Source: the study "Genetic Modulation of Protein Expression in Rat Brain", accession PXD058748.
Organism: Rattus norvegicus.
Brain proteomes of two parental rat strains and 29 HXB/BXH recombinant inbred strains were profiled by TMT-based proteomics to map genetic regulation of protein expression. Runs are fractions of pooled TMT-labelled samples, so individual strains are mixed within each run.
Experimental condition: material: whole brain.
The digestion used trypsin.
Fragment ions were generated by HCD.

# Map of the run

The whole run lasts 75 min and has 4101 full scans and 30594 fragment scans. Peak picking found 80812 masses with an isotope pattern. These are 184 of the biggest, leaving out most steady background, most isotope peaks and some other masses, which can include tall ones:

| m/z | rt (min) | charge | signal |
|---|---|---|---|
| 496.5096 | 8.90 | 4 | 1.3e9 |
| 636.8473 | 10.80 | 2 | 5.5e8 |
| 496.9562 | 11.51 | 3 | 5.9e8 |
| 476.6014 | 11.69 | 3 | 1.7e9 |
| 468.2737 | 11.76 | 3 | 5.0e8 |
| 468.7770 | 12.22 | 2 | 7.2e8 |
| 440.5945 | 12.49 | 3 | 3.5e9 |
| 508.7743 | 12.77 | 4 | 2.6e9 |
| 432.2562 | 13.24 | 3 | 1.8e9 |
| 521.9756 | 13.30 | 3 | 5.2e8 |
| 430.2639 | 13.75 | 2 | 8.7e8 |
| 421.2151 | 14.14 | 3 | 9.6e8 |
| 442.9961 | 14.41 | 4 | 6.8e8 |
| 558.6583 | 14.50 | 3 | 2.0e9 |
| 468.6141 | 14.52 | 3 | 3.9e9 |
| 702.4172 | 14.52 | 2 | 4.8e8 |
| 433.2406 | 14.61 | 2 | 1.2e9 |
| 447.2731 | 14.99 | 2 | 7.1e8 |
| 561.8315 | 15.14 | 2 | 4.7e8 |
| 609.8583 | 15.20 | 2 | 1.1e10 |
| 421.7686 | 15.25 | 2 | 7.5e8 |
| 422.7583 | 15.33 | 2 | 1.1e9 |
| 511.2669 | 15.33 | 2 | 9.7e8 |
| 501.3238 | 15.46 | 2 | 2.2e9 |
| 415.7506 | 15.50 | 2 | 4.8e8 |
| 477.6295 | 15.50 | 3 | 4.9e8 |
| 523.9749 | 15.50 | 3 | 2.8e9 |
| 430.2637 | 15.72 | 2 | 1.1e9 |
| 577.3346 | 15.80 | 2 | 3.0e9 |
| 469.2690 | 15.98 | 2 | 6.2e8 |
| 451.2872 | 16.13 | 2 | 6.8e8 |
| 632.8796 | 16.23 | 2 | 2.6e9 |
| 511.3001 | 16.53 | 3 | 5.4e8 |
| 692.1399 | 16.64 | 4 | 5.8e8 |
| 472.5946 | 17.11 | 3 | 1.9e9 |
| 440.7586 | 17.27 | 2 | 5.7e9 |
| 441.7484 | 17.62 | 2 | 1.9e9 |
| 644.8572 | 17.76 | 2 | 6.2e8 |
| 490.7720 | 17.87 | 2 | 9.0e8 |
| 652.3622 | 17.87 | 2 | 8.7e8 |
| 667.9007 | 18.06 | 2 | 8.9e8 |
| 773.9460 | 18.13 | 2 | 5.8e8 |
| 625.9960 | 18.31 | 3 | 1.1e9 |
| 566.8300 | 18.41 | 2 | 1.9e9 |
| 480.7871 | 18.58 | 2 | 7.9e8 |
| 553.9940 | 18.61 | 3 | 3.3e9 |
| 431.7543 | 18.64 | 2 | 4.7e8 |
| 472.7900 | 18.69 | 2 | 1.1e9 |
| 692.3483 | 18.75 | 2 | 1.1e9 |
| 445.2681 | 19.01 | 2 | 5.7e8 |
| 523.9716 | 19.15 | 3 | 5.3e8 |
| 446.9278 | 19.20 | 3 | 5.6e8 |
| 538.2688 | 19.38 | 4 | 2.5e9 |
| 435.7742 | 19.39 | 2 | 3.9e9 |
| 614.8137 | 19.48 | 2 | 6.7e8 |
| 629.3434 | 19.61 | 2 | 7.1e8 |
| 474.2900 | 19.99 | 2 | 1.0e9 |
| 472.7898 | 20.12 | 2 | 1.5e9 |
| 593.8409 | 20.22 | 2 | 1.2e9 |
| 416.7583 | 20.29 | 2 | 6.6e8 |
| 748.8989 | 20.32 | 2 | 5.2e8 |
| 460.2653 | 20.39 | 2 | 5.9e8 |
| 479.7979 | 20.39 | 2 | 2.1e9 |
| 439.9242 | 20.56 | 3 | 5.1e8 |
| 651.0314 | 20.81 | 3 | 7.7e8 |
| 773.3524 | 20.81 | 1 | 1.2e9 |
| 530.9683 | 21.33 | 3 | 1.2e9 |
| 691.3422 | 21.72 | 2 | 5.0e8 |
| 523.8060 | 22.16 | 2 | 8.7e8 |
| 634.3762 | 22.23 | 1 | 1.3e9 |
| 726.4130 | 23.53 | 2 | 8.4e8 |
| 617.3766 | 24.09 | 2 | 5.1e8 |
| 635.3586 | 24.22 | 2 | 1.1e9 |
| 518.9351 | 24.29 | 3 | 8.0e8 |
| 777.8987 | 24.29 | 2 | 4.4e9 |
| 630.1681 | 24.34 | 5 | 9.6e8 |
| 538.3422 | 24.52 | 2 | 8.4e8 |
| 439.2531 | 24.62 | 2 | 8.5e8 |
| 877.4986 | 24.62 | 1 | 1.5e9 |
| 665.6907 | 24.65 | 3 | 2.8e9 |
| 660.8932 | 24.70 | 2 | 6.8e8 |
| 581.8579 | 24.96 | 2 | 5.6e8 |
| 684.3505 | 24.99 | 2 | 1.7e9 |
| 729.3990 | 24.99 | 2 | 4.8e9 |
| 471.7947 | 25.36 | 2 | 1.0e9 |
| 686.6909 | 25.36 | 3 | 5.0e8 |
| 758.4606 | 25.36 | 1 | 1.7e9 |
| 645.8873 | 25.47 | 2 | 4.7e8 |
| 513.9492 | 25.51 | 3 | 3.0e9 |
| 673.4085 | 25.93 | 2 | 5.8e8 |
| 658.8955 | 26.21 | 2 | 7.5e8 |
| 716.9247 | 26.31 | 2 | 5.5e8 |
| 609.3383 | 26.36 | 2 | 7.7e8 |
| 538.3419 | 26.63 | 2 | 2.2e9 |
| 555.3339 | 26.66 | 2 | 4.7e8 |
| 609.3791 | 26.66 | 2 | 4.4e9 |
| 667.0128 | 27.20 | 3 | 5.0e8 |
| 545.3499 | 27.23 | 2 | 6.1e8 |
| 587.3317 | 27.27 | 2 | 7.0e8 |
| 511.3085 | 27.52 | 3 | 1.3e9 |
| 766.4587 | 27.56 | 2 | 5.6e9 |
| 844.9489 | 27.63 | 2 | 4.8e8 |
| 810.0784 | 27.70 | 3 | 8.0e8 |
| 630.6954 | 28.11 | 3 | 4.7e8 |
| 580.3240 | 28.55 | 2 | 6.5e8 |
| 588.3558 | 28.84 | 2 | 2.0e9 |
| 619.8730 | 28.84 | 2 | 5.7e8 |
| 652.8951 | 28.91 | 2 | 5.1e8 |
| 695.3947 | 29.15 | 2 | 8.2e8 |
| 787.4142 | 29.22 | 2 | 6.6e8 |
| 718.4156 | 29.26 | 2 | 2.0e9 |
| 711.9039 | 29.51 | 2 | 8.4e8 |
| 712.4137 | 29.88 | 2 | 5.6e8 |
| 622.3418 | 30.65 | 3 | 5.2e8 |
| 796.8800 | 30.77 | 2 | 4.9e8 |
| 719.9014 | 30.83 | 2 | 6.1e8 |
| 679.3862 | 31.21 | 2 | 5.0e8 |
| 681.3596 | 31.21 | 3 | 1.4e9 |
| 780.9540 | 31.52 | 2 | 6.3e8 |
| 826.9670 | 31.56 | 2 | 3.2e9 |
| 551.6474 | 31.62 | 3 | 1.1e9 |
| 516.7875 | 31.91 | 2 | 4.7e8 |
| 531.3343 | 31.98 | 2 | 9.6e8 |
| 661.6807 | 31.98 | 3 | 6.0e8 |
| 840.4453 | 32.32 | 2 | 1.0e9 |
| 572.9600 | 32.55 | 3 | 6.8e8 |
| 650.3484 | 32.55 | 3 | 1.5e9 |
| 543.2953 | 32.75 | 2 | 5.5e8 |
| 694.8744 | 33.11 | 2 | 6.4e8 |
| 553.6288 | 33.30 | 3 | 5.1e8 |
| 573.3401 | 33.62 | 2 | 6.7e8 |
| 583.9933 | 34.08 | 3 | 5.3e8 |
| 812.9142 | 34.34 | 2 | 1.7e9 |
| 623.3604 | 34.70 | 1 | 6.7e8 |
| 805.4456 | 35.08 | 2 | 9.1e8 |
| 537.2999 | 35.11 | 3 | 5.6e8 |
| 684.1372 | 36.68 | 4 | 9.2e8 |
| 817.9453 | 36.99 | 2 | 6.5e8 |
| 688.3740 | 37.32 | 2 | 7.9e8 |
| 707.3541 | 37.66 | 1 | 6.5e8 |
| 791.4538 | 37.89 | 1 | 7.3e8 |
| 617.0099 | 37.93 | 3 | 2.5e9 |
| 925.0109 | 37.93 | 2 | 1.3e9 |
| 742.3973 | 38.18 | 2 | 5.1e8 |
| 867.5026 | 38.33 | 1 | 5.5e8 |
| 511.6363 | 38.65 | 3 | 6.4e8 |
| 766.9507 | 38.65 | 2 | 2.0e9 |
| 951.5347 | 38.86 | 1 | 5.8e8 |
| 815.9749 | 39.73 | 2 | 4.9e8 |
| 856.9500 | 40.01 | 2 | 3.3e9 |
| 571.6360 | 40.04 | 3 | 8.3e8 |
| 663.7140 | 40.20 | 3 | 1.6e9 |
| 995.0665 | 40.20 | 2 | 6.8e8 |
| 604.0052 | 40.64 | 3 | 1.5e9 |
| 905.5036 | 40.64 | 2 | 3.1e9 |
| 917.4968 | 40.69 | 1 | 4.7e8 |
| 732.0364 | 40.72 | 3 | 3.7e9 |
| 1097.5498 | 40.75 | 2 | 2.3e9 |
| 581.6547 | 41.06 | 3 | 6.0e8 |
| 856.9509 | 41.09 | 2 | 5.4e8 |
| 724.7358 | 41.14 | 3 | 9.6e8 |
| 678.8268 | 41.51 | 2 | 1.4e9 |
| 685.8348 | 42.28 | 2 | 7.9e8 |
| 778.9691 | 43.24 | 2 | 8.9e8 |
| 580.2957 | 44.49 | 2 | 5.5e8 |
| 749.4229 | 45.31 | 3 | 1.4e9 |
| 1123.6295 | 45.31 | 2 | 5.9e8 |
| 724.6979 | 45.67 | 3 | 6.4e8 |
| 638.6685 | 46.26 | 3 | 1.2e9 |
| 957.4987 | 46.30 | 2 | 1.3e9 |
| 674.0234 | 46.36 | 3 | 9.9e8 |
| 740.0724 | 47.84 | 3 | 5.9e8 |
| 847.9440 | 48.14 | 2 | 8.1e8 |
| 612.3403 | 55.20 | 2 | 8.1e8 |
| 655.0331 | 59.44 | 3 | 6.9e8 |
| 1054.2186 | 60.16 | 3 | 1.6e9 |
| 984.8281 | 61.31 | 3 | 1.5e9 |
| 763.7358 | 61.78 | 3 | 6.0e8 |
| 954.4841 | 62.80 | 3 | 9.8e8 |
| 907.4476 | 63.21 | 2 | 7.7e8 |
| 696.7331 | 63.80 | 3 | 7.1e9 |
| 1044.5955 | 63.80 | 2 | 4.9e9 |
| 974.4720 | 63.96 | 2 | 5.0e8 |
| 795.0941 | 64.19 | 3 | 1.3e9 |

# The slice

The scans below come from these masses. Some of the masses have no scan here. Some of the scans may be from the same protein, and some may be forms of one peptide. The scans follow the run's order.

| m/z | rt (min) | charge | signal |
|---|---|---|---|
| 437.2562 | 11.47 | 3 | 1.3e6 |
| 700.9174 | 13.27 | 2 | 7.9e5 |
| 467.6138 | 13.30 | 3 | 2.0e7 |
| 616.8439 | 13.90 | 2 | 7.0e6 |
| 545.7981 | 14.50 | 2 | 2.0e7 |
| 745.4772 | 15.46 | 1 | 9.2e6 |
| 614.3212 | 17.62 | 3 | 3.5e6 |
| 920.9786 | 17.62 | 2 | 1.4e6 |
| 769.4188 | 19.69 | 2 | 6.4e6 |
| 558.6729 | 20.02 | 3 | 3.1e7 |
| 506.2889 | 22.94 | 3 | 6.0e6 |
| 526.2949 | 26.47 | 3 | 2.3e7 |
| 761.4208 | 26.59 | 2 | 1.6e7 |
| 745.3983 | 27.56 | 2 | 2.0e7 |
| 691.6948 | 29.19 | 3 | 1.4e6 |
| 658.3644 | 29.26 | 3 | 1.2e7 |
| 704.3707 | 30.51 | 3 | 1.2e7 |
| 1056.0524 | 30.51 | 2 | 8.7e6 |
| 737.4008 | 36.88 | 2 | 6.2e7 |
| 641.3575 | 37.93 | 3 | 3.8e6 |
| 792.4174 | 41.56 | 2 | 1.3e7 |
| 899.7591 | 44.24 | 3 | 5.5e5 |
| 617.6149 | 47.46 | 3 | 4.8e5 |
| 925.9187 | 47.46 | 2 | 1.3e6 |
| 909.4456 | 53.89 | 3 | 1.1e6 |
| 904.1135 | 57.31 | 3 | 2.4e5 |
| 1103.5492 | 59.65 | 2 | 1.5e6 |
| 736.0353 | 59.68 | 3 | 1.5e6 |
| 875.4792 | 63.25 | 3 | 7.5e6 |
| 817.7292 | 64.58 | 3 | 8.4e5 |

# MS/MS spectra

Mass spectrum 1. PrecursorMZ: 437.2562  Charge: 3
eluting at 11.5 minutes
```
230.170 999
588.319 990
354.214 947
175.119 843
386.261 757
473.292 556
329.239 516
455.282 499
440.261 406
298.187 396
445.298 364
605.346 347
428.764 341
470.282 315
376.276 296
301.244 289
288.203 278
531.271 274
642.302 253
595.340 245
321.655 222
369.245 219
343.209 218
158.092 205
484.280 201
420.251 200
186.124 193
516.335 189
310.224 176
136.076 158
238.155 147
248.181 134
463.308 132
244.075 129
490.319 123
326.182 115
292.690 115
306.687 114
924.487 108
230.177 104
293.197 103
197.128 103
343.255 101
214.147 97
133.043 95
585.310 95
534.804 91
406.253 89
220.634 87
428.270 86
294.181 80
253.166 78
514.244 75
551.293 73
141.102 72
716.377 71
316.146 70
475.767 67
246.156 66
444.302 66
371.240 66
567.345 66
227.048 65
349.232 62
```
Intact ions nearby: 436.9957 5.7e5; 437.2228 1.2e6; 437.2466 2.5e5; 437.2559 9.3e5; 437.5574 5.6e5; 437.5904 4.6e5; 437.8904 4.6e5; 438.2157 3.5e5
Ranking:
#1 [TMT6plex]-RPELNQPAR - 99%
Protein: RNA helicase (Ddx28, D4A7Q5)
Identified fragments: 158.092 y1-NH3, 175.119 y1, 230.170 whole tag, 246.156 y2, 306.687 b3++, 326.182 y3-NH3, 343.209 y3, 420.251 b5++, 475.767 b6-NH3++, 484.280 b6++, 585.310 y5, 595.340 b3-NH3, 924.487 y8

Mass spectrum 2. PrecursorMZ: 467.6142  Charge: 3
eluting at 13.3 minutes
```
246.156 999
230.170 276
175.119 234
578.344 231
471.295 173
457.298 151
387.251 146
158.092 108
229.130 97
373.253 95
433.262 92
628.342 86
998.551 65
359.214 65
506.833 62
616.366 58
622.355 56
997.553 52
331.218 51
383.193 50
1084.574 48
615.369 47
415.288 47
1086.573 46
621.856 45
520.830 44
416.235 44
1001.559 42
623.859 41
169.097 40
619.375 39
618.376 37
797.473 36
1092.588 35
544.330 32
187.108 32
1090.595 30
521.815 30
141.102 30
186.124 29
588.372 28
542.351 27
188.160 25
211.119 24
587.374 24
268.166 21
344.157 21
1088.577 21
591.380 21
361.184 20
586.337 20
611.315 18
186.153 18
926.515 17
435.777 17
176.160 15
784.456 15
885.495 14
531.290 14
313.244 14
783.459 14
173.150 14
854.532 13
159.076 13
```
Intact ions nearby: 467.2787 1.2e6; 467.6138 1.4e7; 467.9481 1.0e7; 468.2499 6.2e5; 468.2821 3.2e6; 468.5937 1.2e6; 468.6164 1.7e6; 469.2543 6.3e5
Ranking:
#1 [TMT6plex]-EGK[TMT6plex]PAVDAR - 99%
Protein: Integrin-linked kinase-associated serine/threonine phosphatase 2C (Ilkap, Q9Z1Z6)
Identified fragments: 141.102 internal PA-CO, 158.092 y1-NH3, 169.097 internal PA, 175.119 y1, 229.130 y2-NH3, 230.170 whole tag, 246.156 y2, 268.166 internal PAV, 331.218 a1, 344.157 y3-NH3, 359.214 b1, 361.184 y3, 383.193 internal PAVD, 387.251 b3++, 415.288 internal GK[TMT6plex], 416.235 b2, 435.777 b4++, 471.295 b5++, 520.830 b6++, 521.815 y8++, 531.290 y5, 578.344 b7++, 611.315 y6-NH3, 628.342 y6

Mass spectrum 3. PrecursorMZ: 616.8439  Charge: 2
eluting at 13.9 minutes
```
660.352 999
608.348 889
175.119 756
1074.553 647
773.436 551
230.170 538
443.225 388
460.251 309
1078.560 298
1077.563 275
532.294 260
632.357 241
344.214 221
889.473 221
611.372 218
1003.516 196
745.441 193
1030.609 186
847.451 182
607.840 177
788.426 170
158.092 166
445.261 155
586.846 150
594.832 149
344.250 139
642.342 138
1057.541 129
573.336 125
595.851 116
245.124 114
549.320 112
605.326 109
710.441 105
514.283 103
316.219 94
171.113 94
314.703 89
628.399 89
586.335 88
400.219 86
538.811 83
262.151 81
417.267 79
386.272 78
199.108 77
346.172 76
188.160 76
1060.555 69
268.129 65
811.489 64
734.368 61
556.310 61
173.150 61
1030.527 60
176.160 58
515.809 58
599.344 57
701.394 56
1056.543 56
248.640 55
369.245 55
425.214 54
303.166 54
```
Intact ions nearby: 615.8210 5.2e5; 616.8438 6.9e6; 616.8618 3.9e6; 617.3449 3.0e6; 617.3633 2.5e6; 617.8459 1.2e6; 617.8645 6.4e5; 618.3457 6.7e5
Ranking:
#1 [TMT6plex]-NTSQLPTSR - 99%
Protein: Melanoma-associated antigen E1 (Magee1, A1A5P9)
Identified fragments: 158.092 y1-NH3, 171.113 internal PT-CO, 175.119 y1, 199.108 internal PT, 230.170 whole tag, 245.124 y2-NH3, 262.151 y2, 316.219 a1, 344.214 b1, 346.172 y3-NH3, 417.267 a2, 443.225 y4-NH3, 445.261 b2, 460.251 y4, 514.283 b3-H2O, 532.294 b3, 556.310 y5-NH3, 573.336 y5, 607.840 prec-H2O++, 632.357 a4, 642.342 b4-H2O, 660.352 b4, 701.394 y6, 745.441 a5, 773.436 b5, 788.426 y7, 889.473 y8

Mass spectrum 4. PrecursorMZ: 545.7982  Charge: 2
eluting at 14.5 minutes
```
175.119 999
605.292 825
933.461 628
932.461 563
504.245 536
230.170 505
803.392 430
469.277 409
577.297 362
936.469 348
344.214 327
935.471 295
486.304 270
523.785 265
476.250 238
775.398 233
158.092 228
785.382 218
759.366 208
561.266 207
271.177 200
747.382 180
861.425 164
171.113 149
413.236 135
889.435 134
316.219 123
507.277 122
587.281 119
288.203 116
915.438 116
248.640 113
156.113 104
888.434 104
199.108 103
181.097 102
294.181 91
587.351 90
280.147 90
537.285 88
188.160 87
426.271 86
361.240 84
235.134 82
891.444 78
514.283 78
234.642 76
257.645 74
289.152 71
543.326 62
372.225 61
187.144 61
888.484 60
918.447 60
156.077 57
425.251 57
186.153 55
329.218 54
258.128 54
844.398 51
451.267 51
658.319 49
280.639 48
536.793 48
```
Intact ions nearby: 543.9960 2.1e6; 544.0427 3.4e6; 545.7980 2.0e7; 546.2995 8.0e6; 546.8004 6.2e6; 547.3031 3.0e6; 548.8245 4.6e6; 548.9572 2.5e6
Ranking:
#1 [TMT6plex]-NC[Carbamidomethyl]TPTLR - 99%
Protein: Regulator of G-protein signaling 7 (Rgs7, P49803)
Identified fragments: 158.092 y1-NH3, 171.113 internal TP-CO, 175.119 y1, 181.097 internal TP-H2O, 199.108 internal TP, 230.170 whole tag, 271.177 y2-NH3, 288.203 y2, 294.181 y5++, 316.219 a1, 344.214 b1, 372.225 y3-NH3, 469.277 y4-NH3, 476.250 a2, 486.304 y4, 504.245 b2, 536.793 prec-H2O++, 537.285 prec-NH3++, 577.297 a3, 587.281 b3-H2O, 587.351 y5, 605.292 b3, 747.382 y6, 775.398 a5, 785.382 b5-H2O, 803.392 b5

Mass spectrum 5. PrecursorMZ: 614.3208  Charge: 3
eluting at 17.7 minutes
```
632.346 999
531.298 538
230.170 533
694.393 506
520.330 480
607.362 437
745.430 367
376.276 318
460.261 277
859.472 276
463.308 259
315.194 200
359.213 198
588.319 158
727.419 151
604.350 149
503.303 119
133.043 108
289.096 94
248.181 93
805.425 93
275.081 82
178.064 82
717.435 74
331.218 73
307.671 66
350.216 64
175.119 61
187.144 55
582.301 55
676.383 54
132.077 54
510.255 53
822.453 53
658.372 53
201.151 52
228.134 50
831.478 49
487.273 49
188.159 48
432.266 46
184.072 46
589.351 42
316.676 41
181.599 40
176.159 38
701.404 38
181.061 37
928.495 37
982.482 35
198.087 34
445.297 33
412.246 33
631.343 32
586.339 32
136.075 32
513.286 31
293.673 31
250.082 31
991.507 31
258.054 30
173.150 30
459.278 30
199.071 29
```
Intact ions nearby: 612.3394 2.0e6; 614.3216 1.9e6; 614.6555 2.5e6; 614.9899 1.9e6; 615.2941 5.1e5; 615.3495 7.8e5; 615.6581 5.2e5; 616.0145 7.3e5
Ranking:
#1 [TMT6plex]-ETATLNC[Carbamidomethyl]QSSGSK[TMT6plex] - 90%
Identified fragments: 133.043 imm(C(cam)), 228.134 internal LN, 230.170 whole tag, 275.081 internal NC[Carbamidomethyl], 289.096 internal C[Carbamidomethyl]Q, 331.218 a1, 359.213 b1, 376.276 y1, 432.266 a2, 445.297 y2-H2O, 460.261 b2, 463.308 y2, 503.303 a3, 513.286 b3-H2O, 520.330 y3, 531.298 b3, 589.351 y4-H2O, 604.350 a4, 607.362 y4, 632.346 b4, 676.383 y5-H2O, 694.393 y5, 717.435 a5, 727.419 b5-H2O, 745.430 b5, 805.425 y6-NH3, 822.453 y6, 831.478 a6, 859.472 b6, 982.482 y7

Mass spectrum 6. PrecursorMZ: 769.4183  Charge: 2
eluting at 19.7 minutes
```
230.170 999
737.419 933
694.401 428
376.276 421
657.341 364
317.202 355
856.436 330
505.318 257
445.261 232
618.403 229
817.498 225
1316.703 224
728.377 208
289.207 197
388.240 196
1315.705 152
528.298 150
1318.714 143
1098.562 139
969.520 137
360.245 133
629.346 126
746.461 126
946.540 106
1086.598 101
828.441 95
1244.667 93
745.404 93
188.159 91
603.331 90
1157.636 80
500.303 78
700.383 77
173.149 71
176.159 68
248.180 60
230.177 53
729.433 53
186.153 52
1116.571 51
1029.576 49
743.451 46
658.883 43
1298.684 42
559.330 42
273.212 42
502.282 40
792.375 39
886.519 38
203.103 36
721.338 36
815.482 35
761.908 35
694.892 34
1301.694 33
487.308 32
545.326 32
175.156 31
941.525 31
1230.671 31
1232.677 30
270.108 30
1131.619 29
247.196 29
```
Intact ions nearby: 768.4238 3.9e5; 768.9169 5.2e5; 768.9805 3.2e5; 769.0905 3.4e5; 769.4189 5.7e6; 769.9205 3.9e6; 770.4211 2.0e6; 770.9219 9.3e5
Ranking:
#1 [TMT6plex]-SAGM[Oxidation]EAQLEK[TMT6plex] - 99%
Protein: Cortactin-binding protein 2 (Cttnbp2, Q2IBD4)
Identified fragments: 230.170 whole tag, 289.207 a1, 317.202 b1, 360.245 a2, 376.276 y1, 388.240 b2, 445.261 b3, 487.308 y2-H2O, 505.318 y2, 528.298 b4-CH4SO, 618.403 y3, 657.341 b5-CH4SO, 721.338 b5, 728.377 b6-CH4SO, 729.433 y4-NH3, 737.419 prec-CH4SO++, 746.461 y4, 792.375 b6, 817.498 y5, 856.436 b7-CH4SO, 946.540 y6, 969.520 b8-CH4SO, 1029.576 y7-CH4SO, 1086.598 y8-CH4SO, 1098.562 b9-CH4SO, 1157.636 y9-CH4SO

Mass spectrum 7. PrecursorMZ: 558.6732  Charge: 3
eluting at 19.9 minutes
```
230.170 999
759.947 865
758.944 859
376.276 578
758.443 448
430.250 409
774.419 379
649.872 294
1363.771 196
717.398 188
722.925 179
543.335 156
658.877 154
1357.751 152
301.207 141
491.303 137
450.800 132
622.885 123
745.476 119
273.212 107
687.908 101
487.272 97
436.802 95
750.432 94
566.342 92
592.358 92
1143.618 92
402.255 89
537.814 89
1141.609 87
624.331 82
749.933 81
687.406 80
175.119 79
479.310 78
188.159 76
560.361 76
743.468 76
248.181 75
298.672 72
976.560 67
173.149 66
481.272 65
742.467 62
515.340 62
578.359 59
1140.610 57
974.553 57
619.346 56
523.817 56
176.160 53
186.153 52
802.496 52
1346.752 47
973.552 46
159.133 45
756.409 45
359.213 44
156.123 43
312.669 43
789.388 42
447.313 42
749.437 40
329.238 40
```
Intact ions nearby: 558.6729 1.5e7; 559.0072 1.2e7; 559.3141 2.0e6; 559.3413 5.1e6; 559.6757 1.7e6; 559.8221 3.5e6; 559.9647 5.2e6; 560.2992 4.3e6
Ranking:
#1 [TMT6plex]-AEIK[TMT6plex]GPEDK[TMT6plex] - 99%
Protein: ATP synthase F(1) complex subunit gamma, mitochondrial (Atp5f1c, P35435)
Identified fragments: 230.170 whole tag, 273.212 a1, 301.207 b1, 376.276 y1, 402.255 a2, 430.250 b2, 450.800 b4++, 479.310 b5++, 491.303 y2, 515.340 a3, 543.335 b3, 566.342 y6++, 592.358 b7++, 622.885 y7++, 649.872 b8++, 687.406 y8++, 687.908 y8++ isotope, 717.398 y4, 756.409 y5-H2O, 774.419 y5

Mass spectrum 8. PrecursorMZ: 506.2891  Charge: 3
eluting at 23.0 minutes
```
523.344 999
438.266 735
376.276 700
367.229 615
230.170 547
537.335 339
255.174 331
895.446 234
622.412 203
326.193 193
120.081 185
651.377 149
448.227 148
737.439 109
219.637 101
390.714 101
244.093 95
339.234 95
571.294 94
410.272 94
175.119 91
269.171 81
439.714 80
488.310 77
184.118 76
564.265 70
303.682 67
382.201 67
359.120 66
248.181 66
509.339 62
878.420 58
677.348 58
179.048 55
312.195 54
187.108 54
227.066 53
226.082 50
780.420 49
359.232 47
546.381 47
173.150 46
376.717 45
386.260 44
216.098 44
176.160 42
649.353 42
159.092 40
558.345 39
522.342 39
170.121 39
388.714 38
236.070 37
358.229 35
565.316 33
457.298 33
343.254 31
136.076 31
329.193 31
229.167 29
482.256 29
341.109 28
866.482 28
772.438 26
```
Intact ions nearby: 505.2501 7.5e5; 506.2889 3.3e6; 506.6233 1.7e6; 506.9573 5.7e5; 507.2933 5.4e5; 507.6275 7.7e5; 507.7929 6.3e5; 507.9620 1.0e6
Ranking:
#1 [TMT6plex]-HAVNEDVFK[TMT6plex] - 99%
Protein: Scaffold attachment factor B2 (Safb2, A0A8I6AJV7)
Identified fragments: 120.081 imm(F), 184.118 b1++, 216.098 internal NE-CO, 219.637 b2++, 226.082 internal NE-H2O, 230.170 whole tag, 244.093 internal NE, 269.171 b3++, 326.193 b4++, 339.234 a1, 341.109 internal NED-H2O, 359.120 internal NED, 367.229 b1, 376.276 y1, 382.201 b5-NH3++, 390.714 b5++, 410.272 a2, 438.266 b2, 439.714 b6-NH3++, 448.227 b6++, 482.256 y6-NH3++, 509.339 a3, 523.344 y2, 537.335 b3, 571.294 b8++, 622.412 y3, 651.377 b4, 737.439 y4, 780.420 b5, 866.482 y5, 878.420 b6-NH3, 895.446 b6

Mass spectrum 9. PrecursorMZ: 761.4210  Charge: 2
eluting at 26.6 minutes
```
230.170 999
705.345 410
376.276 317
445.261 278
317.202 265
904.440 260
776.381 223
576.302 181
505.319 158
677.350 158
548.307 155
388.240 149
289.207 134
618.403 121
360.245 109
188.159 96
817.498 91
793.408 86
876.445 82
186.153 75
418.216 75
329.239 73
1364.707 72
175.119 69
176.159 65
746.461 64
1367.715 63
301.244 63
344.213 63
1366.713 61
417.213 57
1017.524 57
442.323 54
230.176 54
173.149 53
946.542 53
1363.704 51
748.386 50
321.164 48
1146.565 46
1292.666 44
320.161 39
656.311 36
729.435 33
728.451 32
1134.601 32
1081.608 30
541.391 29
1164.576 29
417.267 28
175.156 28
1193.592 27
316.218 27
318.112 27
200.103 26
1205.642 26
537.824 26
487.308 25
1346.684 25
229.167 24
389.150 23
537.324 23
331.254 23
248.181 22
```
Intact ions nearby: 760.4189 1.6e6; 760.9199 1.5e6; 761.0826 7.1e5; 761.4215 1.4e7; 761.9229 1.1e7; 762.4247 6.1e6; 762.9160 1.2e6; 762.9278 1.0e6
Relative to scan 6, the neutral mass is about 15.99 Da lighter. Shared peaks include scan 6's b2, b3, y1, y2, y3, y4, y5 and y6. Moved by the same mass: scan 6's b5 to 705.345, b6 to 776.381.
Ranking:
#1 [TMT6plex]-SAGMEAQLEK[TMT6plex] - 99%
Protein: Cortactin-binding protein 2 (Cttnbp2, Q2IBD4)
Identified fragments: 200.103 internal AQ, 230.170 whole tag, 289.207 a1, 317.202 b1, 318.112 internal GME, 360.245 a2, 376.276 y1, 388.240 b2, 389.150 internal AGME, 417.267 a3, 445.261 b3, 487.308 y2-H2O, 505.319 y2, 548.307 a4, 576.302 b4, 618.403 y3, 677.350 a5, 705.345 b5, 728.451 y4-H2O, 729.435 y4-NH3, 746.461 y4, 748.386 a6, 776.381 b6, 817.498 y5, 876.445 a7, 904.440 b7, 946.542 y6, 1017.524 b8, 1134.601 y8, 1146.565 b9, 1205.642 y9

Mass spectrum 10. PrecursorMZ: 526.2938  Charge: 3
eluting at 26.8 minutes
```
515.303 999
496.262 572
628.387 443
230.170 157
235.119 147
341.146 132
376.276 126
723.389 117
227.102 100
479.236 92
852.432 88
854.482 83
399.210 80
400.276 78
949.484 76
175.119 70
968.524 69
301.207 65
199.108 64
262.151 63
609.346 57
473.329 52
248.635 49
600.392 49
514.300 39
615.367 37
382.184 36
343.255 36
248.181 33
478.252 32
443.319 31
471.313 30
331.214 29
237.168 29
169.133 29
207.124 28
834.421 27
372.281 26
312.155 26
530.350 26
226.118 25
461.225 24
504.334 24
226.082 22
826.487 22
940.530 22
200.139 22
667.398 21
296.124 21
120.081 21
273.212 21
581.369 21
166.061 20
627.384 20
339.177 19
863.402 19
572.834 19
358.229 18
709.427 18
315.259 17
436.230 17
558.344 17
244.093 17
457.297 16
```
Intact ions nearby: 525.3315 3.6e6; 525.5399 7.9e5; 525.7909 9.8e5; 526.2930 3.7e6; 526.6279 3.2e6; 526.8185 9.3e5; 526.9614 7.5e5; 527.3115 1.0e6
Ranking:
#1 [TMT6plex]-AVDIPENIPHSR - 99%
Protein: sn-1-specific diacylglycerol lipase ABHD11 (Abhd11, A0A8I6AS56)
Identified fragments: 175.119 y1, 199.108 internal PE-CO, 207.124 internal PH-CO, 226.082 internal EN-H2O, 227.102 internal PE, 230.170 whole tag, 235.119 internal PH, 244.093 internal EN, 248.635 y4++, 262.151 y2, 273.212 a1, 301.207 b1, 341.146 internal PEN, 372.281 a2, 382.184 y3-NH3, 399.210 y3, 400.276 b2, 478.252 y4-H2O, 479.236 y4-NH3, 496.262 y4, 515.303 b3, 600.392 a4, 609.346 y5, 628.387 b4, 723.389 y6, 826.487 a6, 834.421 y7-H2O, 852.432 y7, 854.482 b6, 940.530 a7, 949.484 y8, 968.524 b7

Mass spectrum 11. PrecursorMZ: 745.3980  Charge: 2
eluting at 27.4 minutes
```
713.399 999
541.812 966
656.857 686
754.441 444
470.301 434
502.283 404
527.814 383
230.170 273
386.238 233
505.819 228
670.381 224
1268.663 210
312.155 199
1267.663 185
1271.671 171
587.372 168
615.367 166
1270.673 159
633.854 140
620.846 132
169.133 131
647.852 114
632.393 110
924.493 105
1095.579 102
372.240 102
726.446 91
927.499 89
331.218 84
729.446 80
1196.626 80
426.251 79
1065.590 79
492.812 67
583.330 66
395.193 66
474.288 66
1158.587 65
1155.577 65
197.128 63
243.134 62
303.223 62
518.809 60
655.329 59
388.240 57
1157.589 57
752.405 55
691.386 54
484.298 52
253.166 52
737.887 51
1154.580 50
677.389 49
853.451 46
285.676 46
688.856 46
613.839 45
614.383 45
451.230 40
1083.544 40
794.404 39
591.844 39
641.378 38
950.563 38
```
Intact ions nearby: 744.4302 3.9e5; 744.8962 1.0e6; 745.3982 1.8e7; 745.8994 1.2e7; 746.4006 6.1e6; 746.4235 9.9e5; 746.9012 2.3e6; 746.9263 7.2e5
Ranking:
#1 [TMT6plex]-TGNIRPVDM[Oxidation]EI - 99%
Protein: Growth arrest-specific protein 7 (Gas7, O55148)
Identified fragments: 230.170 whole tag, 243.134 y2-H2O, 303.223 a1, 312.155 internal PVD, 331.218 b1, 386.238 b5++, 388.240 b2, 426.251 b6-NH3++, 474.288 a3, 484.298 b7++, 502.283 b3, 541.812 b8++, 587.372 a4, 615.367 b4, 655.329 y6-CH4SO, 713.399 prec-CH4SO++, 754.441 b5-NH3, 950.563 b7-NH3, 1065.590 b8-NH3, 1095.579 y10-CH4SO

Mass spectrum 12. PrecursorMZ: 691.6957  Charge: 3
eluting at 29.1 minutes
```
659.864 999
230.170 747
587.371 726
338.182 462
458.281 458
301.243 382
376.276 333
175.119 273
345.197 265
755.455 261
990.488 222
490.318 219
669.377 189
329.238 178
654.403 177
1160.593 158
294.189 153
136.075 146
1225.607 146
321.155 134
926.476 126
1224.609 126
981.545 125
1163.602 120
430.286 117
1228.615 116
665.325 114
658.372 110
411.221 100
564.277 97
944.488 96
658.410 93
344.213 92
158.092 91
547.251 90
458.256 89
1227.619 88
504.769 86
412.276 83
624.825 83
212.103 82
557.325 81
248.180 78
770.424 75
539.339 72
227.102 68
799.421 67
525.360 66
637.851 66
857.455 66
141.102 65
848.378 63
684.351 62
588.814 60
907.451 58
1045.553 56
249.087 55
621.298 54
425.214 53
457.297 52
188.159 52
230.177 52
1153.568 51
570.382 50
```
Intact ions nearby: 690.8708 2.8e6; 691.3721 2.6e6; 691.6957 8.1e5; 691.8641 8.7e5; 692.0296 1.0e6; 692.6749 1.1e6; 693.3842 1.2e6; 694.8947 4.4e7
Ranking:
#1 [TMT6plex]-DIPNTSSMENPAPNK[TMT6plex] - 99%
Protein: Adhesion G protein-coupled receptor B3 (Adgrb3, D4A831)
Identified fragments: 230.170 whole tag, 294.189 y3++, 345.197 b1, 376.276 y1, 430.286 a2, 458.281 b2, 490.318 y2, 587.371 y3, 658.410 y4, 669.377 b4, 755.455 y5, 770.424 b5, 857.455 b6, 926.476 b7-H2O, 944.488 b7

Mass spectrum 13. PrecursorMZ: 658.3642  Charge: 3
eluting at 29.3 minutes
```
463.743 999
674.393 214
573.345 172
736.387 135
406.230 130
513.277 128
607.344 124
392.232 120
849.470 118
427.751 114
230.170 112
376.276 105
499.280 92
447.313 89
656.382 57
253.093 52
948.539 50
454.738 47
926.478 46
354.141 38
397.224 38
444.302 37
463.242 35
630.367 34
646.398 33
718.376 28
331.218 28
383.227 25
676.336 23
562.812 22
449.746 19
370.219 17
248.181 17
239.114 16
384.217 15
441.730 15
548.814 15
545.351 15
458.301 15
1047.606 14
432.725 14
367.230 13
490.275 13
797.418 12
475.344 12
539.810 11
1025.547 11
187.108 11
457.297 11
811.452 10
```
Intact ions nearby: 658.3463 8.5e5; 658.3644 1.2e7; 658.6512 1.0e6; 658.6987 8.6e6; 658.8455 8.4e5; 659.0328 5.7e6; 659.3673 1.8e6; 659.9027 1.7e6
Ranking:
#1 [TMT6plex]-TLETHDVVIEC[Carbamidomethyl]AK[TMT6plex] - 99%
Protein: Hamartin (Tsc1, Q9Z136)
Identified fragments: 230.170 whole tag, 239.114 internal TH, 253.093 internal HD, 331.218 b1, 354.141 internal THD, 376.276 y1, 397.224 b5-H2O++, 406.230 b5++, 444.302 b2, 447.313 y2, 454.738 b6-H2O++, 463.743 b6++, 513.277 b7++, 545.351 a3, 562.812 b8++, 573.345 b3, 607.344 y3, 646.398 a4, 656.382 b4-H2O, 674.393 b4, 718.376 y4-H2O, 736.387 y4, 811.452 b5, 849.470 y5, 926.478 b6, 948.539 y6, 1025.547 b7, 1047.606 y7

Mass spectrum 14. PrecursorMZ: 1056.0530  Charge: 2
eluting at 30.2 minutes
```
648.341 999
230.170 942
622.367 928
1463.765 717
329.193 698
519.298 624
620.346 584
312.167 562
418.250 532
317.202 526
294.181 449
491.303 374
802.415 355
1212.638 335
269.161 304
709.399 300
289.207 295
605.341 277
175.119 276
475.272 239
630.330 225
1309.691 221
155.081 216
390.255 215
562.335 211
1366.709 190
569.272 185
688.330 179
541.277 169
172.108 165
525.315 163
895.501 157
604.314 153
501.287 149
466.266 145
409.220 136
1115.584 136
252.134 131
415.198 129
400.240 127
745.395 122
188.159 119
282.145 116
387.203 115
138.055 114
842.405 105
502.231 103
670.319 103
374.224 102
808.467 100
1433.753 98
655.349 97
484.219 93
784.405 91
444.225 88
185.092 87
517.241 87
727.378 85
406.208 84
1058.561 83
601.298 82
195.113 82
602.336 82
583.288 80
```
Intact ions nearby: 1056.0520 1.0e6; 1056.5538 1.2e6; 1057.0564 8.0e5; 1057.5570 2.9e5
Ranking:
#1 [TMT6plex]-STTEPGPPGYSVSPPVPGR - 99%
Protein: Hepatic and glial cell adhesion molecule (Hepacam, A0A8I6B3X3)
Identified fragments: 155.081 internal PG, 175.119 y1, 185.092 internal SP, 195.113 internal PP, 230.170 whole tag, 252.134 internal PGP, 282.145 internal SPP, 289.207 a1, 294.181 internal PPV, 312.167 y3-NH3, 317.202 b1, 329.193 y3, 390.255 a2, 400.240 b2-H2O, 406.208 internal PGPPG, 415.198 internal PPGY, 418.250 b2, 491.303 a3, 501.287 b3-H2O, 502.231 internal PPGYS, 519.298 b3, 525.315 y5, 569.272 internal PGPPGY, 601.298 internal PPGYSV, 605.341 y6-NH3, 620.346 a4, 622.367 y6, 630.330 b4-H2O, 648.341 b4, 655.349 y13++, 709.399 y7, 727.378 b5-H2O, 745.395 b5, 784.405 b6-H2O, 802.415 b6, 808.467 y8, 895.501 y9, 1058.561 y10, 1115.584 y11, 1212.638 y12, 1309.691 y13, 1366.709 y14, 1463.765 y15

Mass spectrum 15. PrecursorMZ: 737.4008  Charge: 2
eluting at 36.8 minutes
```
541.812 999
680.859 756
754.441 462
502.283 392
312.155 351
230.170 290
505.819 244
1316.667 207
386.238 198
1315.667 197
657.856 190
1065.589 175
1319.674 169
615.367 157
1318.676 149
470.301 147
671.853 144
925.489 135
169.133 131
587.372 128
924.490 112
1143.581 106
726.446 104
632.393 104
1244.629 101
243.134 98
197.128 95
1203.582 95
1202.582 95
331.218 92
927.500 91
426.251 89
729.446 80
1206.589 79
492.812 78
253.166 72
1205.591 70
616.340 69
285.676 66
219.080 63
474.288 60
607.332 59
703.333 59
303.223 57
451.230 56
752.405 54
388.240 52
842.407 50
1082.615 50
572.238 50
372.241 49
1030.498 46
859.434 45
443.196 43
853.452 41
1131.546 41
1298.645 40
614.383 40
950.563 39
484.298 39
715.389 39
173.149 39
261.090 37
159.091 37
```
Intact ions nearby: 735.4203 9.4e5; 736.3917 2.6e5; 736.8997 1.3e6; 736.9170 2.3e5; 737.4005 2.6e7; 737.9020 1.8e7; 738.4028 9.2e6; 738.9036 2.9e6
Compared with scan 11, the neutral mass is about 15.99 Da lighter. Recurring here: scan 11's b1, b2, b3, b4, b5++, b7++ and b8++.
Ranking:
#1 [TMT6plex]-TGNIRPVDMEI - 99%
Protein: Growth arrest-specific protein 7 (Gas7, O55148)
Identified fragments: 169.133 internal PV-CO, 197.128 internal PV, 230.170 whole tag, 243.134 y2-H2O, 261.090 internal ME, 303.223 a1, 312.155 internal PVD, 331.218 b1, 386.238 b5++, 388.240 b2, 426.251 b6-NH3++, 443.196 internal PVDM, 474.288 a3, 484.298 b7++, 502.283 b3, 541.812 b8++, 572.238 internal PVDME, 587.372 a4, 607.332 b9++, 615.367 b4, 671.853 b10++, 703.333 y6, 754.441 b5-NH3, 842.407 y7-NH3, 859.434 y7, 950.563 b7-NH3, 1065.589 b8-NH3, 1082.615 b8, 1143.581 y10

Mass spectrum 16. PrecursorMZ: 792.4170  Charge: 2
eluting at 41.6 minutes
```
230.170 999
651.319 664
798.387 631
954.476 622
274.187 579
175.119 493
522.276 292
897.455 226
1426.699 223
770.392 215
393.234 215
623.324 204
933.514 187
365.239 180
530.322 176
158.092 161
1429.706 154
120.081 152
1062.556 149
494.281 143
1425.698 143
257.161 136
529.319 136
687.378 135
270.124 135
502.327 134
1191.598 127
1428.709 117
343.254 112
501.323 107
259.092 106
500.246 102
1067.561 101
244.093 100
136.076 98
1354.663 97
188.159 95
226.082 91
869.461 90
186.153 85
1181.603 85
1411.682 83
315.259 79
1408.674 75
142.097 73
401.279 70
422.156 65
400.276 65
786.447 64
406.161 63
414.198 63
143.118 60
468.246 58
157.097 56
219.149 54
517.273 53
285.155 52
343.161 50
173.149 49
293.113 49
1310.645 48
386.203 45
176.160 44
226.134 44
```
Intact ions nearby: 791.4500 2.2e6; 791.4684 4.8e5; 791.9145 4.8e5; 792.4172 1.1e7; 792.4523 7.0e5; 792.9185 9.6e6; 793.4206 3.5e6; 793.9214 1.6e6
Ranking:
#1 [TMT6plex]-YEEFVGLNEVR - 99%
Protein: Mitochondrial potassium channel (Ccdc51, Q5PPN7)
Identified fragments: 120.081 imm(F), 136.076 imm(Y), 157.097 internal VG, 158.092 y1-NH3, 175.119 y1, 226.082 internal NE-H2O, 230.170 whole tag, 244.093 internal NE, 257.161 y2-NH3, 259.092 internal EE, 274.187 y2, 285.155 internal GLN, 343.161 internal NEV, 365.239 a1, 386.203 y3-NH3, 393.234 b1, 406.161 internal EEF, 414.198 internal GLNE, 494.281 a2, 500.246 y4-NH3, 517.273 y4, 522.276 b2, 623.324 a3, 651.319 b3, 687.378 y6, 770.392 a4, 786.447 y7, 798.387 b4, 869.461 a5, 897.455 b5, 933.514 y8, 954.476 b6, 1062.556 y9, 1067.561 b7, 1181.603 b8, 1191.598 y10, 1310.645 b9

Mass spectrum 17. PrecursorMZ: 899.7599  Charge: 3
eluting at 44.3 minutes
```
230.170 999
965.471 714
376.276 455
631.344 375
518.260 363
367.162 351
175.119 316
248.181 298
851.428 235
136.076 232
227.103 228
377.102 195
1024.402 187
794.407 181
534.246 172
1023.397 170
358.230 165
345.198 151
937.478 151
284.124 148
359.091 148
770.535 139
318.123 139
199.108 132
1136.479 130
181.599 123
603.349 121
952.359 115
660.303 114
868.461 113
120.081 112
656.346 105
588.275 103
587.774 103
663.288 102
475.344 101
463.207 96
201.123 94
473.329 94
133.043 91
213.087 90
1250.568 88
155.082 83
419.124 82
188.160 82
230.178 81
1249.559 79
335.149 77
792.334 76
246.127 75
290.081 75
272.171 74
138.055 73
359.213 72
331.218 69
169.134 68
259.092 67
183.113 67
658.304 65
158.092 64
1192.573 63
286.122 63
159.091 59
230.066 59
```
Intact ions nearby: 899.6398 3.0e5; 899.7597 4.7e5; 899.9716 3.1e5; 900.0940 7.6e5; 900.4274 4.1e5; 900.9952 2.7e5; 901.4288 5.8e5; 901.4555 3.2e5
Ranking:
#1 [TMT6plex]-QC[Carbamidomethyl]IYGNPEGTVLLAC[Carbamidomethyl]EEAQC[Carbamidomethyl]R - 99%
Protein: Carboxypeptidase N subunit 2 (Cpn2, A6JRV3)
Identified fragments: 133.043 imm(C(cam)), 136.076 imm(Y), 158.092 y1-NH3, 175.119 y1, 230.170 whole tag, 284.124 internal PEG, 318.123 y2-NH3, 335.149 y2, 358.230 b1, 419.124 internal C[Carbamidomethyl]EE, 463.207 y3, 518.260 b2, 534.246 y4, 603.349 a3, 631.344 b3, 663.288 y5, 792.334 y6, 794.407 b4, 851.428 b5, 937.478 a6, 952.359 y7, 965.471 b6, 1023.397 y8, 1024.402 y8 isotope, 1136.479 y9, 1249.559 y10, 1250.568 y10 isotope

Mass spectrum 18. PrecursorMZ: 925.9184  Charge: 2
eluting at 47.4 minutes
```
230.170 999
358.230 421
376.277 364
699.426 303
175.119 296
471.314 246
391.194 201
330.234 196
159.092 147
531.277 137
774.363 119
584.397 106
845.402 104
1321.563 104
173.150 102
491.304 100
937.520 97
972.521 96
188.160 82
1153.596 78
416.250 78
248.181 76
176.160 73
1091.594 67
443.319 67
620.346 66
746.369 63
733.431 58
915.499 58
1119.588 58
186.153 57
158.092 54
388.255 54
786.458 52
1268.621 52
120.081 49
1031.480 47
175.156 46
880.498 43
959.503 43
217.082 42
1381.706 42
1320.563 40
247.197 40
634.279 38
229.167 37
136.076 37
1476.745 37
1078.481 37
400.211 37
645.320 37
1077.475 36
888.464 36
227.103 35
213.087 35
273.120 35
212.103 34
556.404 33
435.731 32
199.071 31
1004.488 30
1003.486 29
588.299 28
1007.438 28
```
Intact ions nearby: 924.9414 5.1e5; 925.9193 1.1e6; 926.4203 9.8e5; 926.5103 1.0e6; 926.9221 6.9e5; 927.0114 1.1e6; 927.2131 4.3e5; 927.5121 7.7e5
Ranking:
#1 [TMT6plex]-WDGGEAWWGADTDR - 99%
Protein: ADP-ribosylation factor like GTPase 10 (Arl10, A0A8I6AS90)
Identified fragments: 158.092 y1-NH3, 159.092 imm(W), 175.119 y1, 230.170 whole tag, 273.120 y2-NH3, 388.255 a1, 391.194 y3, 416.250 b1, 531.277 b2, 588.299 b3, 634.279 y6, 645.320 b4, 746.369 a5, 774.363 b5, 845.402 b6, 1003.486 a7, 1004.488 a7 isotope, 1031.480 b7, 1077.475 y9, 1078.481 y9 isotope, 1320.563 y12
Probable co-eluting peptide: [TMT6plex]-QLLDSEGFLEDK[TMT6plex], 2+, precursor 926.51. Ions: 376.277 y1, 471.314 b2, 491.304 y2, 584.397 b3, 620.346 y3, 699.426 b4, 733.431 y4, 786.458 b5, 880.498 y5, 915.499 b6, 937.520 y6, 972.521 b7, 1119.588 b8, 1153.596 y8, 1268.621 y9, 1381.706 y10, 1476.745 b11

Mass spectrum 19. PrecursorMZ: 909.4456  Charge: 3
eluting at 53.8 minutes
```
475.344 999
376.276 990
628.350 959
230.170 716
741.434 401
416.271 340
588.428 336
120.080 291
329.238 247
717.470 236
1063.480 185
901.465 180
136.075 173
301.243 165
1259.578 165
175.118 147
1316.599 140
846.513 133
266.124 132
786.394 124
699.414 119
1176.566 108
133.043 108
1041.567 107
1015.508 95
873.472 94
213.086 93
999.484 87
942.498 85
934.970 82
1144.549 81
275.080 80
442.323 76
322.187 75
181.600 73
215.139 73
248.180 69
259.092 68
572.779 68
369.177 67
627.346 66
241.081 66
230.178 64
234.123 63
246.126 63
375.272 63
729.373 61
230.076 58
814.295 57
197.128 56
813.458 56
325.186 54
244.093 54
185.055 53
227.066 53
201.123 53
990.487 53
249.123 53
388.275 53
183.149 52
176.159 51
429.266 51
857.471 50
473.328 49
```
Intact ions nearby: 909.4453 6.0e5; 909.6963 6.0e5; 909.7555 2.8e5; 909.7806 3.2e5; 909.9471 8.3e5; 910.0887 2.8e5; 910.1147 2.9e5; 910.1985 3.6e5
Ranking:
#1 [TMT6plex]-VLM[Oxidation]EDDDLYSC[Carbamidomethyl]VVENPISQVR - 90%
Protein: Hepatic and glial cell adhesion molecule (Hepacam, A0A8I6B3X3)
Identified fragments: 133.043 imm(C(cam)), 136.075 imm(Y), 175.118 y1, 230.170 whole tag, 301.243 a1, 329.238 b1, 442.323 b2, 699.414 y6, 813.458 y7, 942.498 y8, 999.484 b7-CH4SO, 1041.567 y9, 1063.480 b7, 1176.566 b8

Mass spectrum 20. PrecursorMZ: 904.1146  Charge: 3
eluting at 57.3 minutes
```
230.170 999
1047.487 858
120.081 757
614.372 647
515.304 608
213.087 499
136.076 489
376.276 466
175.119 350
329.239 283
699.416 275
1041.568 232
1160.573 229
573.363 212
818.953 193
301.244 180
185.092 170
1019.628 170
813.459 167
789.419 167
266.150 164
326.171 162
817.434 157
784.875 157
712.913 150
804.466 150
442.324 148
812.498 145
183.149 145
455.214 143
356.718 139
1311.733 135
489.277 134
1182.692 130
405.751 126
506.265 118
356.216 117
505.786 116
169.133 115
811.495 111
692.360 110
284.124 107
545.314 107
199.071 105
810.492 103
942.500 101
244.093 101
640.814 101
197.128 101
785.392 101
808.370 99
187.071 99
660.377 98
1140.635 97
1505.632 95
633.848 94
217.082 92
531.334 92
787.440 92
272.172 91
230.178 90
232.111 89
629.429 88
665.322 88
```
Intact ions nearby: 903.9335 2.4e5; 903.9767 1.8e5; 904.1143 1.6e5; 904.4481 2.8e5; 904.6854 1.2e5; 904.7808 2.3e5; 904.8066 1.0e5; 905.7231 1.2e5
Against scan 19, the neutral mass is about 15.99 Da lighter. Shared peaks include scan 19's b1, b2, y1, y6, y7, y8 and y9. Moved by the same mass: that scan's b7 to 1047.487, b8 to 1160.573.
Ranking:
#1 [TMT6plex]-VLMEDDDLYSC[Carbamidomethyl]VVENPISQVR - 99%
Protein: Hepatic and glial cell adhesion molecule (Hepacam, A0A8I6B3X3)
Identified fragments: 136.076 imm(Y), 175.119 y1, 230.170 whole tag, 301.244 a1, 329.239 b1, 442.324 b2, 489.277 y4, 573.363 b3, 699.416 y6, 813.459 y7, 817.434 b5, 942.500 y8, 1041.568 y9, 1047.487 b7, 1140.635 y10, 1160.573 b8

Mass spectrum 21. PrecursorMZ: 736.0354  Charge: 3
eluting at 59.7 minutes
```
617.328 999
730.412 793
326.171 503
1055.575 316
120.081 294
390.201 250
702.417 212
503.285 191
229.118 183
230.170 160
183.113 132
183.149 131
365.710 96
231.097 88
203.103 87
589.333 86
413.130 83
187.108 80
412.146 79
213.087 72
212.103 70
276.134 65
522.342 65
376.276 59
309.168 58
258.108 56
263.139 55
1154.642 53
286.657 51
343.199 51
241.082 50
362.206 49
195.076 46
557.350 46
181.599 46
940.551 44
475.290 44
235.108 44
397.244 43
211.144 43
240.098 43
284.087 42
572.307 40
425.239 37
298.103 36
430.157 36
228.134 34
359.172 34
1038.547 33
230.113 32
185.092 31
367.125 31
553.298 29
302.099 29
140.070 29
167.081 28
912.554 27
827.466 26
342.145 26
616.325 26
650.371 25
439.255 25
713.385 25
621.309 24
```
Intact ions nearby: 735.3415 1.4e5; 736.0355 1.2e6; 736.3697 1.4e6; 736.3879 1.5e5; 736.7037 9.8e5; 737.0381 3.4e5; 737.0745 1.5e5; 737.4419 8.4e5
Ranking:
#1 [TMT6plex]-C[Carbamidomethyl]LNLPLDVQEGDFQTEV - 99%
Protein: Adhesion G protein-coupled receptor B3 (Adgrb3, D4A831)
Identified fragments: 120.081 imm(F), 183.149 internal LP-CO, 203.103 internal TE-CO, 211.144 internal LP, 212.103 internal QT-H2O, 213.087 internal TE-H2O, 228.134 internal LN, 229.118 y2-H2O, 230.113 internal QT, 230.170 whole tag, 231.097 internal TE, 240.098 internal QE-H2O, 258.108 internal QE, 276.134 internal FQ, 284.087 internal EGD-H2O, 302.099 internal EGD, 326.171 internal PLD, 362.206 a1, 390.201 b1, 425.239 internal PLDV, 430.157 internal QEGD, 439.255 internal LPLD, 475.290 a2, 503.285 b2, 553.298 internal PLDVQ, 589.333 a3, 617.328 b3, 702.417 a4, 713.385 b4-NH3, 730.412 b4, 827.466 b5, 912.554 a6, 940.551 b6, 1038.547 b7-NH3, 1055.575 b7, 1154.642 b8

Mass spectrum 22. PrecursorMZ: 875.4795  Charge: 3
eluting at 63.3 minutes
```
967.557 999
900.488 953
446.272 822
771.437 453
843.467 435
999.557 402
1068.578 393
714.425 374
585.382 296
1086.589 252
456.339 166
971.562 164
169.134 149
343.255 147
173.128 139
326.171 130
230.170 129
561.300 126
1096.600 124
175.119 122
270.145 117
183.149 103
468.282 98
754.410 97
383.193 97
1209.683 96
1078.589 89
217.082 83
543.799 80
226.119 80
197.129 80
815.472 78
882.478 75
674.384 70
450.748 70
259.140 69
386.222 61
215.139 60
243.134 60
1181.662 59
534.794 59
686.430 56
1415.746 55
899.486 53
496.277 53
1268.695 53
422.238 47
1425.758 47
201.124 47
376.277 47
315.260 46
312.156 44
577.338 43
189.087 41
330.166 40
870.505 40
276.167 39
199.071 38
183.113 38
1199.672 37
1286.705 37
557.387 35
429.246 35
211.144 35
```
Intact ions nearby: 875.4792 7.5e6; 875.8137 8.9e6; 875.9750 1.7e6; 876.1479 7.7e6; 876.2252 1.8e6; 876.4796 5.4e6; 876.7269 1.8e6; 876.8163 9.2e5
Ranking:
#1 [TMT6plex]-LLEEEGVSLSELEPVPLDGLTR - 99%
Protein: Cytosolic iron-sulfur assembly component 3 (Ciao3, Q5BK18)
Identified fragments: 169.134 internal PV-CO, 173.128 internal SL-CO, 175.119 y1, 183.113 internal SL-H2O, 183.149 internal PL-CO, 189.087 internal SE-CO, 197.129 internal PV, 199.071 internal SE-H2O, 201.124 internal SL, 211.144 internal PL, 215.139 internal LT, 217.082 internal SE, 230.170 whole tag, 243.134 internal LE, 259.140 y2-NH3, 276.167 y2, 312.156 internal LSE-H2O, 315.260 a1, 326.171 internal EPV, 330.166 internal LSE, 343.255 b1, 383.193 internal PLDG, 386.222 y7++, 429.246 y4-NH3, 446.272 y4, 456.339 b2, 496.277 internal PLDGL, 557.387 a3, 561.300 y5, 585.382 b3, 674.384 y6, 686.430 a4, 714.425 b4, 754.410 y7-NH3, 771.437 y7, 815.472 a5, 843.467 b5, 870.505 y8, 882.478 b6-H2O, 900.488 b6, 967.557 y9, 971.562 a7, 999.557 b7, 1068.578 b8-H2O, 1078.589 y10-H2O, 1086.589 b8, 1096.600 y10, 1181.662 b9-H2O, 1199.672 b9, 1209.683 y11, 1268.695 b10-H2O, 1286.705 b10, 1415.746 b11, 1425.758 y13

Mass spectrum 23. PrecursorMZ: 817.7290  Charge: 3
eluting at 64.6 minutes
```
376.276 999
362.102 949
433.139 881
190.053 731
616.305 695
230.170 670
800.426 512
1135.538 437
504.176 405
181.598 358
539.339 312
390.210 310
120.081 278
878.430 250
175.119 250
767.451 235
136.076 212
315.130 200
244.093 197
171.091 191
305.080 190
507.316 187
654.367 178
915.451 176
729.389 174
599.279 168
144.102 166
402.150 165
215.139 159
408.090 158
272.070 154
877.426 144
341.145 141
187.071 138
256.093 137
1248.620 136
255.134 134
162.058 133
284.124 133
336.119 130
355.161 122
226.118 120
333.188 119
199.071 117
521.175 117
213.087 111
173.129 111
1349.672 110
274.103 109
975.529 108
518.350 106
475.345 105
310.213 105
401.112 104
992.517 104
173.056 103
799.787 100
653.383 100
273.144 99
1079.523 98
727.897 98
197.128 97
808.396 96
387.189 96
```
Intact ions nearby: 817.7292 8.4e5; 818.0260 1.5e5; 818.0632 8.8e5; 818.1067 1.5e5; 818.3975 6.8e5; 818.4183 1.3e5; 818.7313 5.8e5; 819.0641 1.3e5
Ranking:
#1 [Acetyl]-M[Oxidation]DGAAVASDLLTLGYDALPEGASR - 99%
Protein: Family with sequence similarity 98, member C (Fam98c, F1LQ27)
Identified fragments: 136.076 imm(Y), 162.058 a1, 173.056 internal DG, 175.119 y1, 187.071 internal DA, 190.053 b1, 197.128 internal LT-H2O, 215.139 internal LT, 244.093 internal DGA, 256.093 internal ASD-H2O, 274.103 internal ASD, 284.124 internal PEG, 305.080 b2, 315.130 internal DGAA, 333.188 y3, 336.119 internal GYD, 355.161 internal PEGA, 362.102 b3, 387.189 internal ASDL, 390.210 y4, 433.139 b4, 504.176 b5, 599.279 y6-NH3, 616.305 y6, 729.389 y7, 800.426 y8, 915.451 y9, 1135.538 y11, 1248.620 y12, 1349.672 y13

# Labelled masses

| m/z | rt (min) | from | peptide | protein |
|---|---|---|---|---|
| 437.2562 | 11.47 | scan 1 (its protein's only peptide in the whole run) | [TMT6plex]-RPELNQPAR | Ddx28 (rests on one peptide) |
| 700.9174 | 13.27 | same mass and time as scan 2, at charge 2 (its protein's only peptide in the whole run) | [TMT6plex]-EGK[TMT6plex]PAVDAR | Ilkap (rests on one peptide) |
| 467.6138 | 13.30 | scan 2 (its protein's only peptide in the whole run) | [TMT6plex]-EGK[TMT6plex]PAVDAR | Ilkap (rests on one peptide) |
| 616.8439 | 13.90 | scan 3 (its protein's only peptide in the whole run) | [TMT6plex]-NTSQLPTSR | Magee1 (rests on one peptide) |
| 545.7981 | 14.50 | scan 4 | [TMT6plex]-NC[Carbamidomethyl]TPTLR | Rgs7 |
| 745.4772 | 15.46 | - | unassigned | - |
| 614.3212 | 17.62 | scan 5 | [TMT6plex]-ETATLNC[Carbamidomethyl]QSSGSK[TMT6plex] | - |
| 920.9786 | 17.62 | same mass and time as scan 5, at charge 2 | [TMT6plex]-ETATLNC[Carbamidomethyl]QSSGSK[TMT6plex] | - |
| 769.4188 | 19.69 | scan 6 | [TMT6plex]-SAGM[Oxidation]EAQLEK[TMT6plex] | Cttnbp2 |
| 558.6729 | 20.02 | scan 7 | [TMT6plex]-AEIK[TMT6plex]GPEDK[TMT6plex] | Atp5f1c |
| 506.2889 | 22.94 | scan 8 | [TMT6plex]-HAVNEDVFK[TMT6plex] | Safb2 |
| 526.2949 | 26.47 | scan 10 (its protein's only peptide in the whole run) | [TMT6plex]-AVDIPENIPHSR | Abhd11 (rests on one peptide) |
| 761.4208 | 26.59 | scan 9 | [TMT6plex]-SAGMEAQLEK[TMT6plex] | Cttnbp2 |
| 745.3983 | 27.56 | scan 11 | [TMT6plex]-TGNIRPVDM[Oxidation]EI | Gas7 |
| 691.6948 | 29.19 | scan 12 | [TMT6plex]-DIPNTSSMENPAPNK[TMT6plex] | Adgrb3 |
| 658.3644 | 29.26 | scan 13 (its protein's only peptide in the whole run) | [TMT6plex]-TLETHDVVIEC[Carbamidomethyl]AK[TMT6plex] | Tsc1 (rests on one peptide) |
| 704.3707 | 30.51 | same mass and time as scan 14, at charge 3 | [TMT6plex]-STTEPGPPGYSVSPPVPGR | Hepacam |
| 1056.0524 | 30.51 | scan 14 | [TMT6plex]-STTEPGPPGYSVSPPVPGR | Hepacam |
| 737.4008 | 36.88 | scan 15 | [TMT6plex]-TGNIRPVDMEI | Gas7 |
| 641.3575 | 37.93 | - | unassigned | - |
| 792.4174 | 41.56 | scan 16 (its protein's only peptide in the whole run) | [TMT6plex]-YEEFVGLNEVR | Ccdc51 (rests on one peptide) |
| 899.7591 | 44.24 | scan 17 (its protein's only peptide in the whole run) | [TMT6plex]-QC[Carbamidomethyl]IYGNPEGTVLLAC[Carbamidomethyl]EEAQC[Carbamidomethyl]R | Cpn2 (rests on one peptide) |
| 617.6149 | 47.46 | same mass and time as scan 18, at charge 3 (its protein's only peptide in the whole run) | [TMT6plex]-WDGGEAWWGADTDR | Arl10 (rests on one peptide) |
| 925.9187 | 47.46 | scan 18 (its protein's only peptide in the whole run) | [TMT6plex]-WDGGEAWWGADTDR | Arl10 (rests on one peptide) |
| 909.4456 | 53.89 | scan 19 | [TMT6plex]-VLM[Oxidation]EDDDLYSC[Carbamidomethyl]VVENPISQVR | Hepacam |
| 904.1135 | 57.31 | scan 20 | [TMT6plex]-VLMEDDDLYSC[Carbamidomethyl]VVENPISQVR | Hepacam |
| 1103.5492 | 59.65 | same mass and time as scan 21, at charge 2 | [TMT6plex]-C[Carbamidomethyl]LNLPLDVQEGDFQTEV | Adgrb3 |
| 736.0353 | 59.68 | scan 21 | [TMT6plex]-C[Carbamidomethyl]LNLPLDVQEGDFQTEV | Adgrb3 |
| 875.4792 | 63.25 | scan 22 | [TMT6plex]-LLEEEGVSLSELEPVPLDGLTR | Ciao3 |
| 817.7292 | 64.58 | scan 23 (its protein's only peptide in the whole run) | [Acetyl]-M[Oxidation]DGAAVASDLLTLGYDALPEGASR | Fam98c (rests on one peptide) |

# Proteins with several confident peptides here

- Scans 12 and 21: 2 peptides of Adhesion G protein-coupled receptor B3 (Adgrb3, D4A831). These scans cover residues 1453-1467 and 1506-1522 of its 1522 residues.
- Scans 14, 19 and 20: 2 peptides of Hepatic and glial cell adhesion molecule (Hepacam, A0A8I6B3X3). These scans cover residues 207-227 and 333-351 of its 418 residues.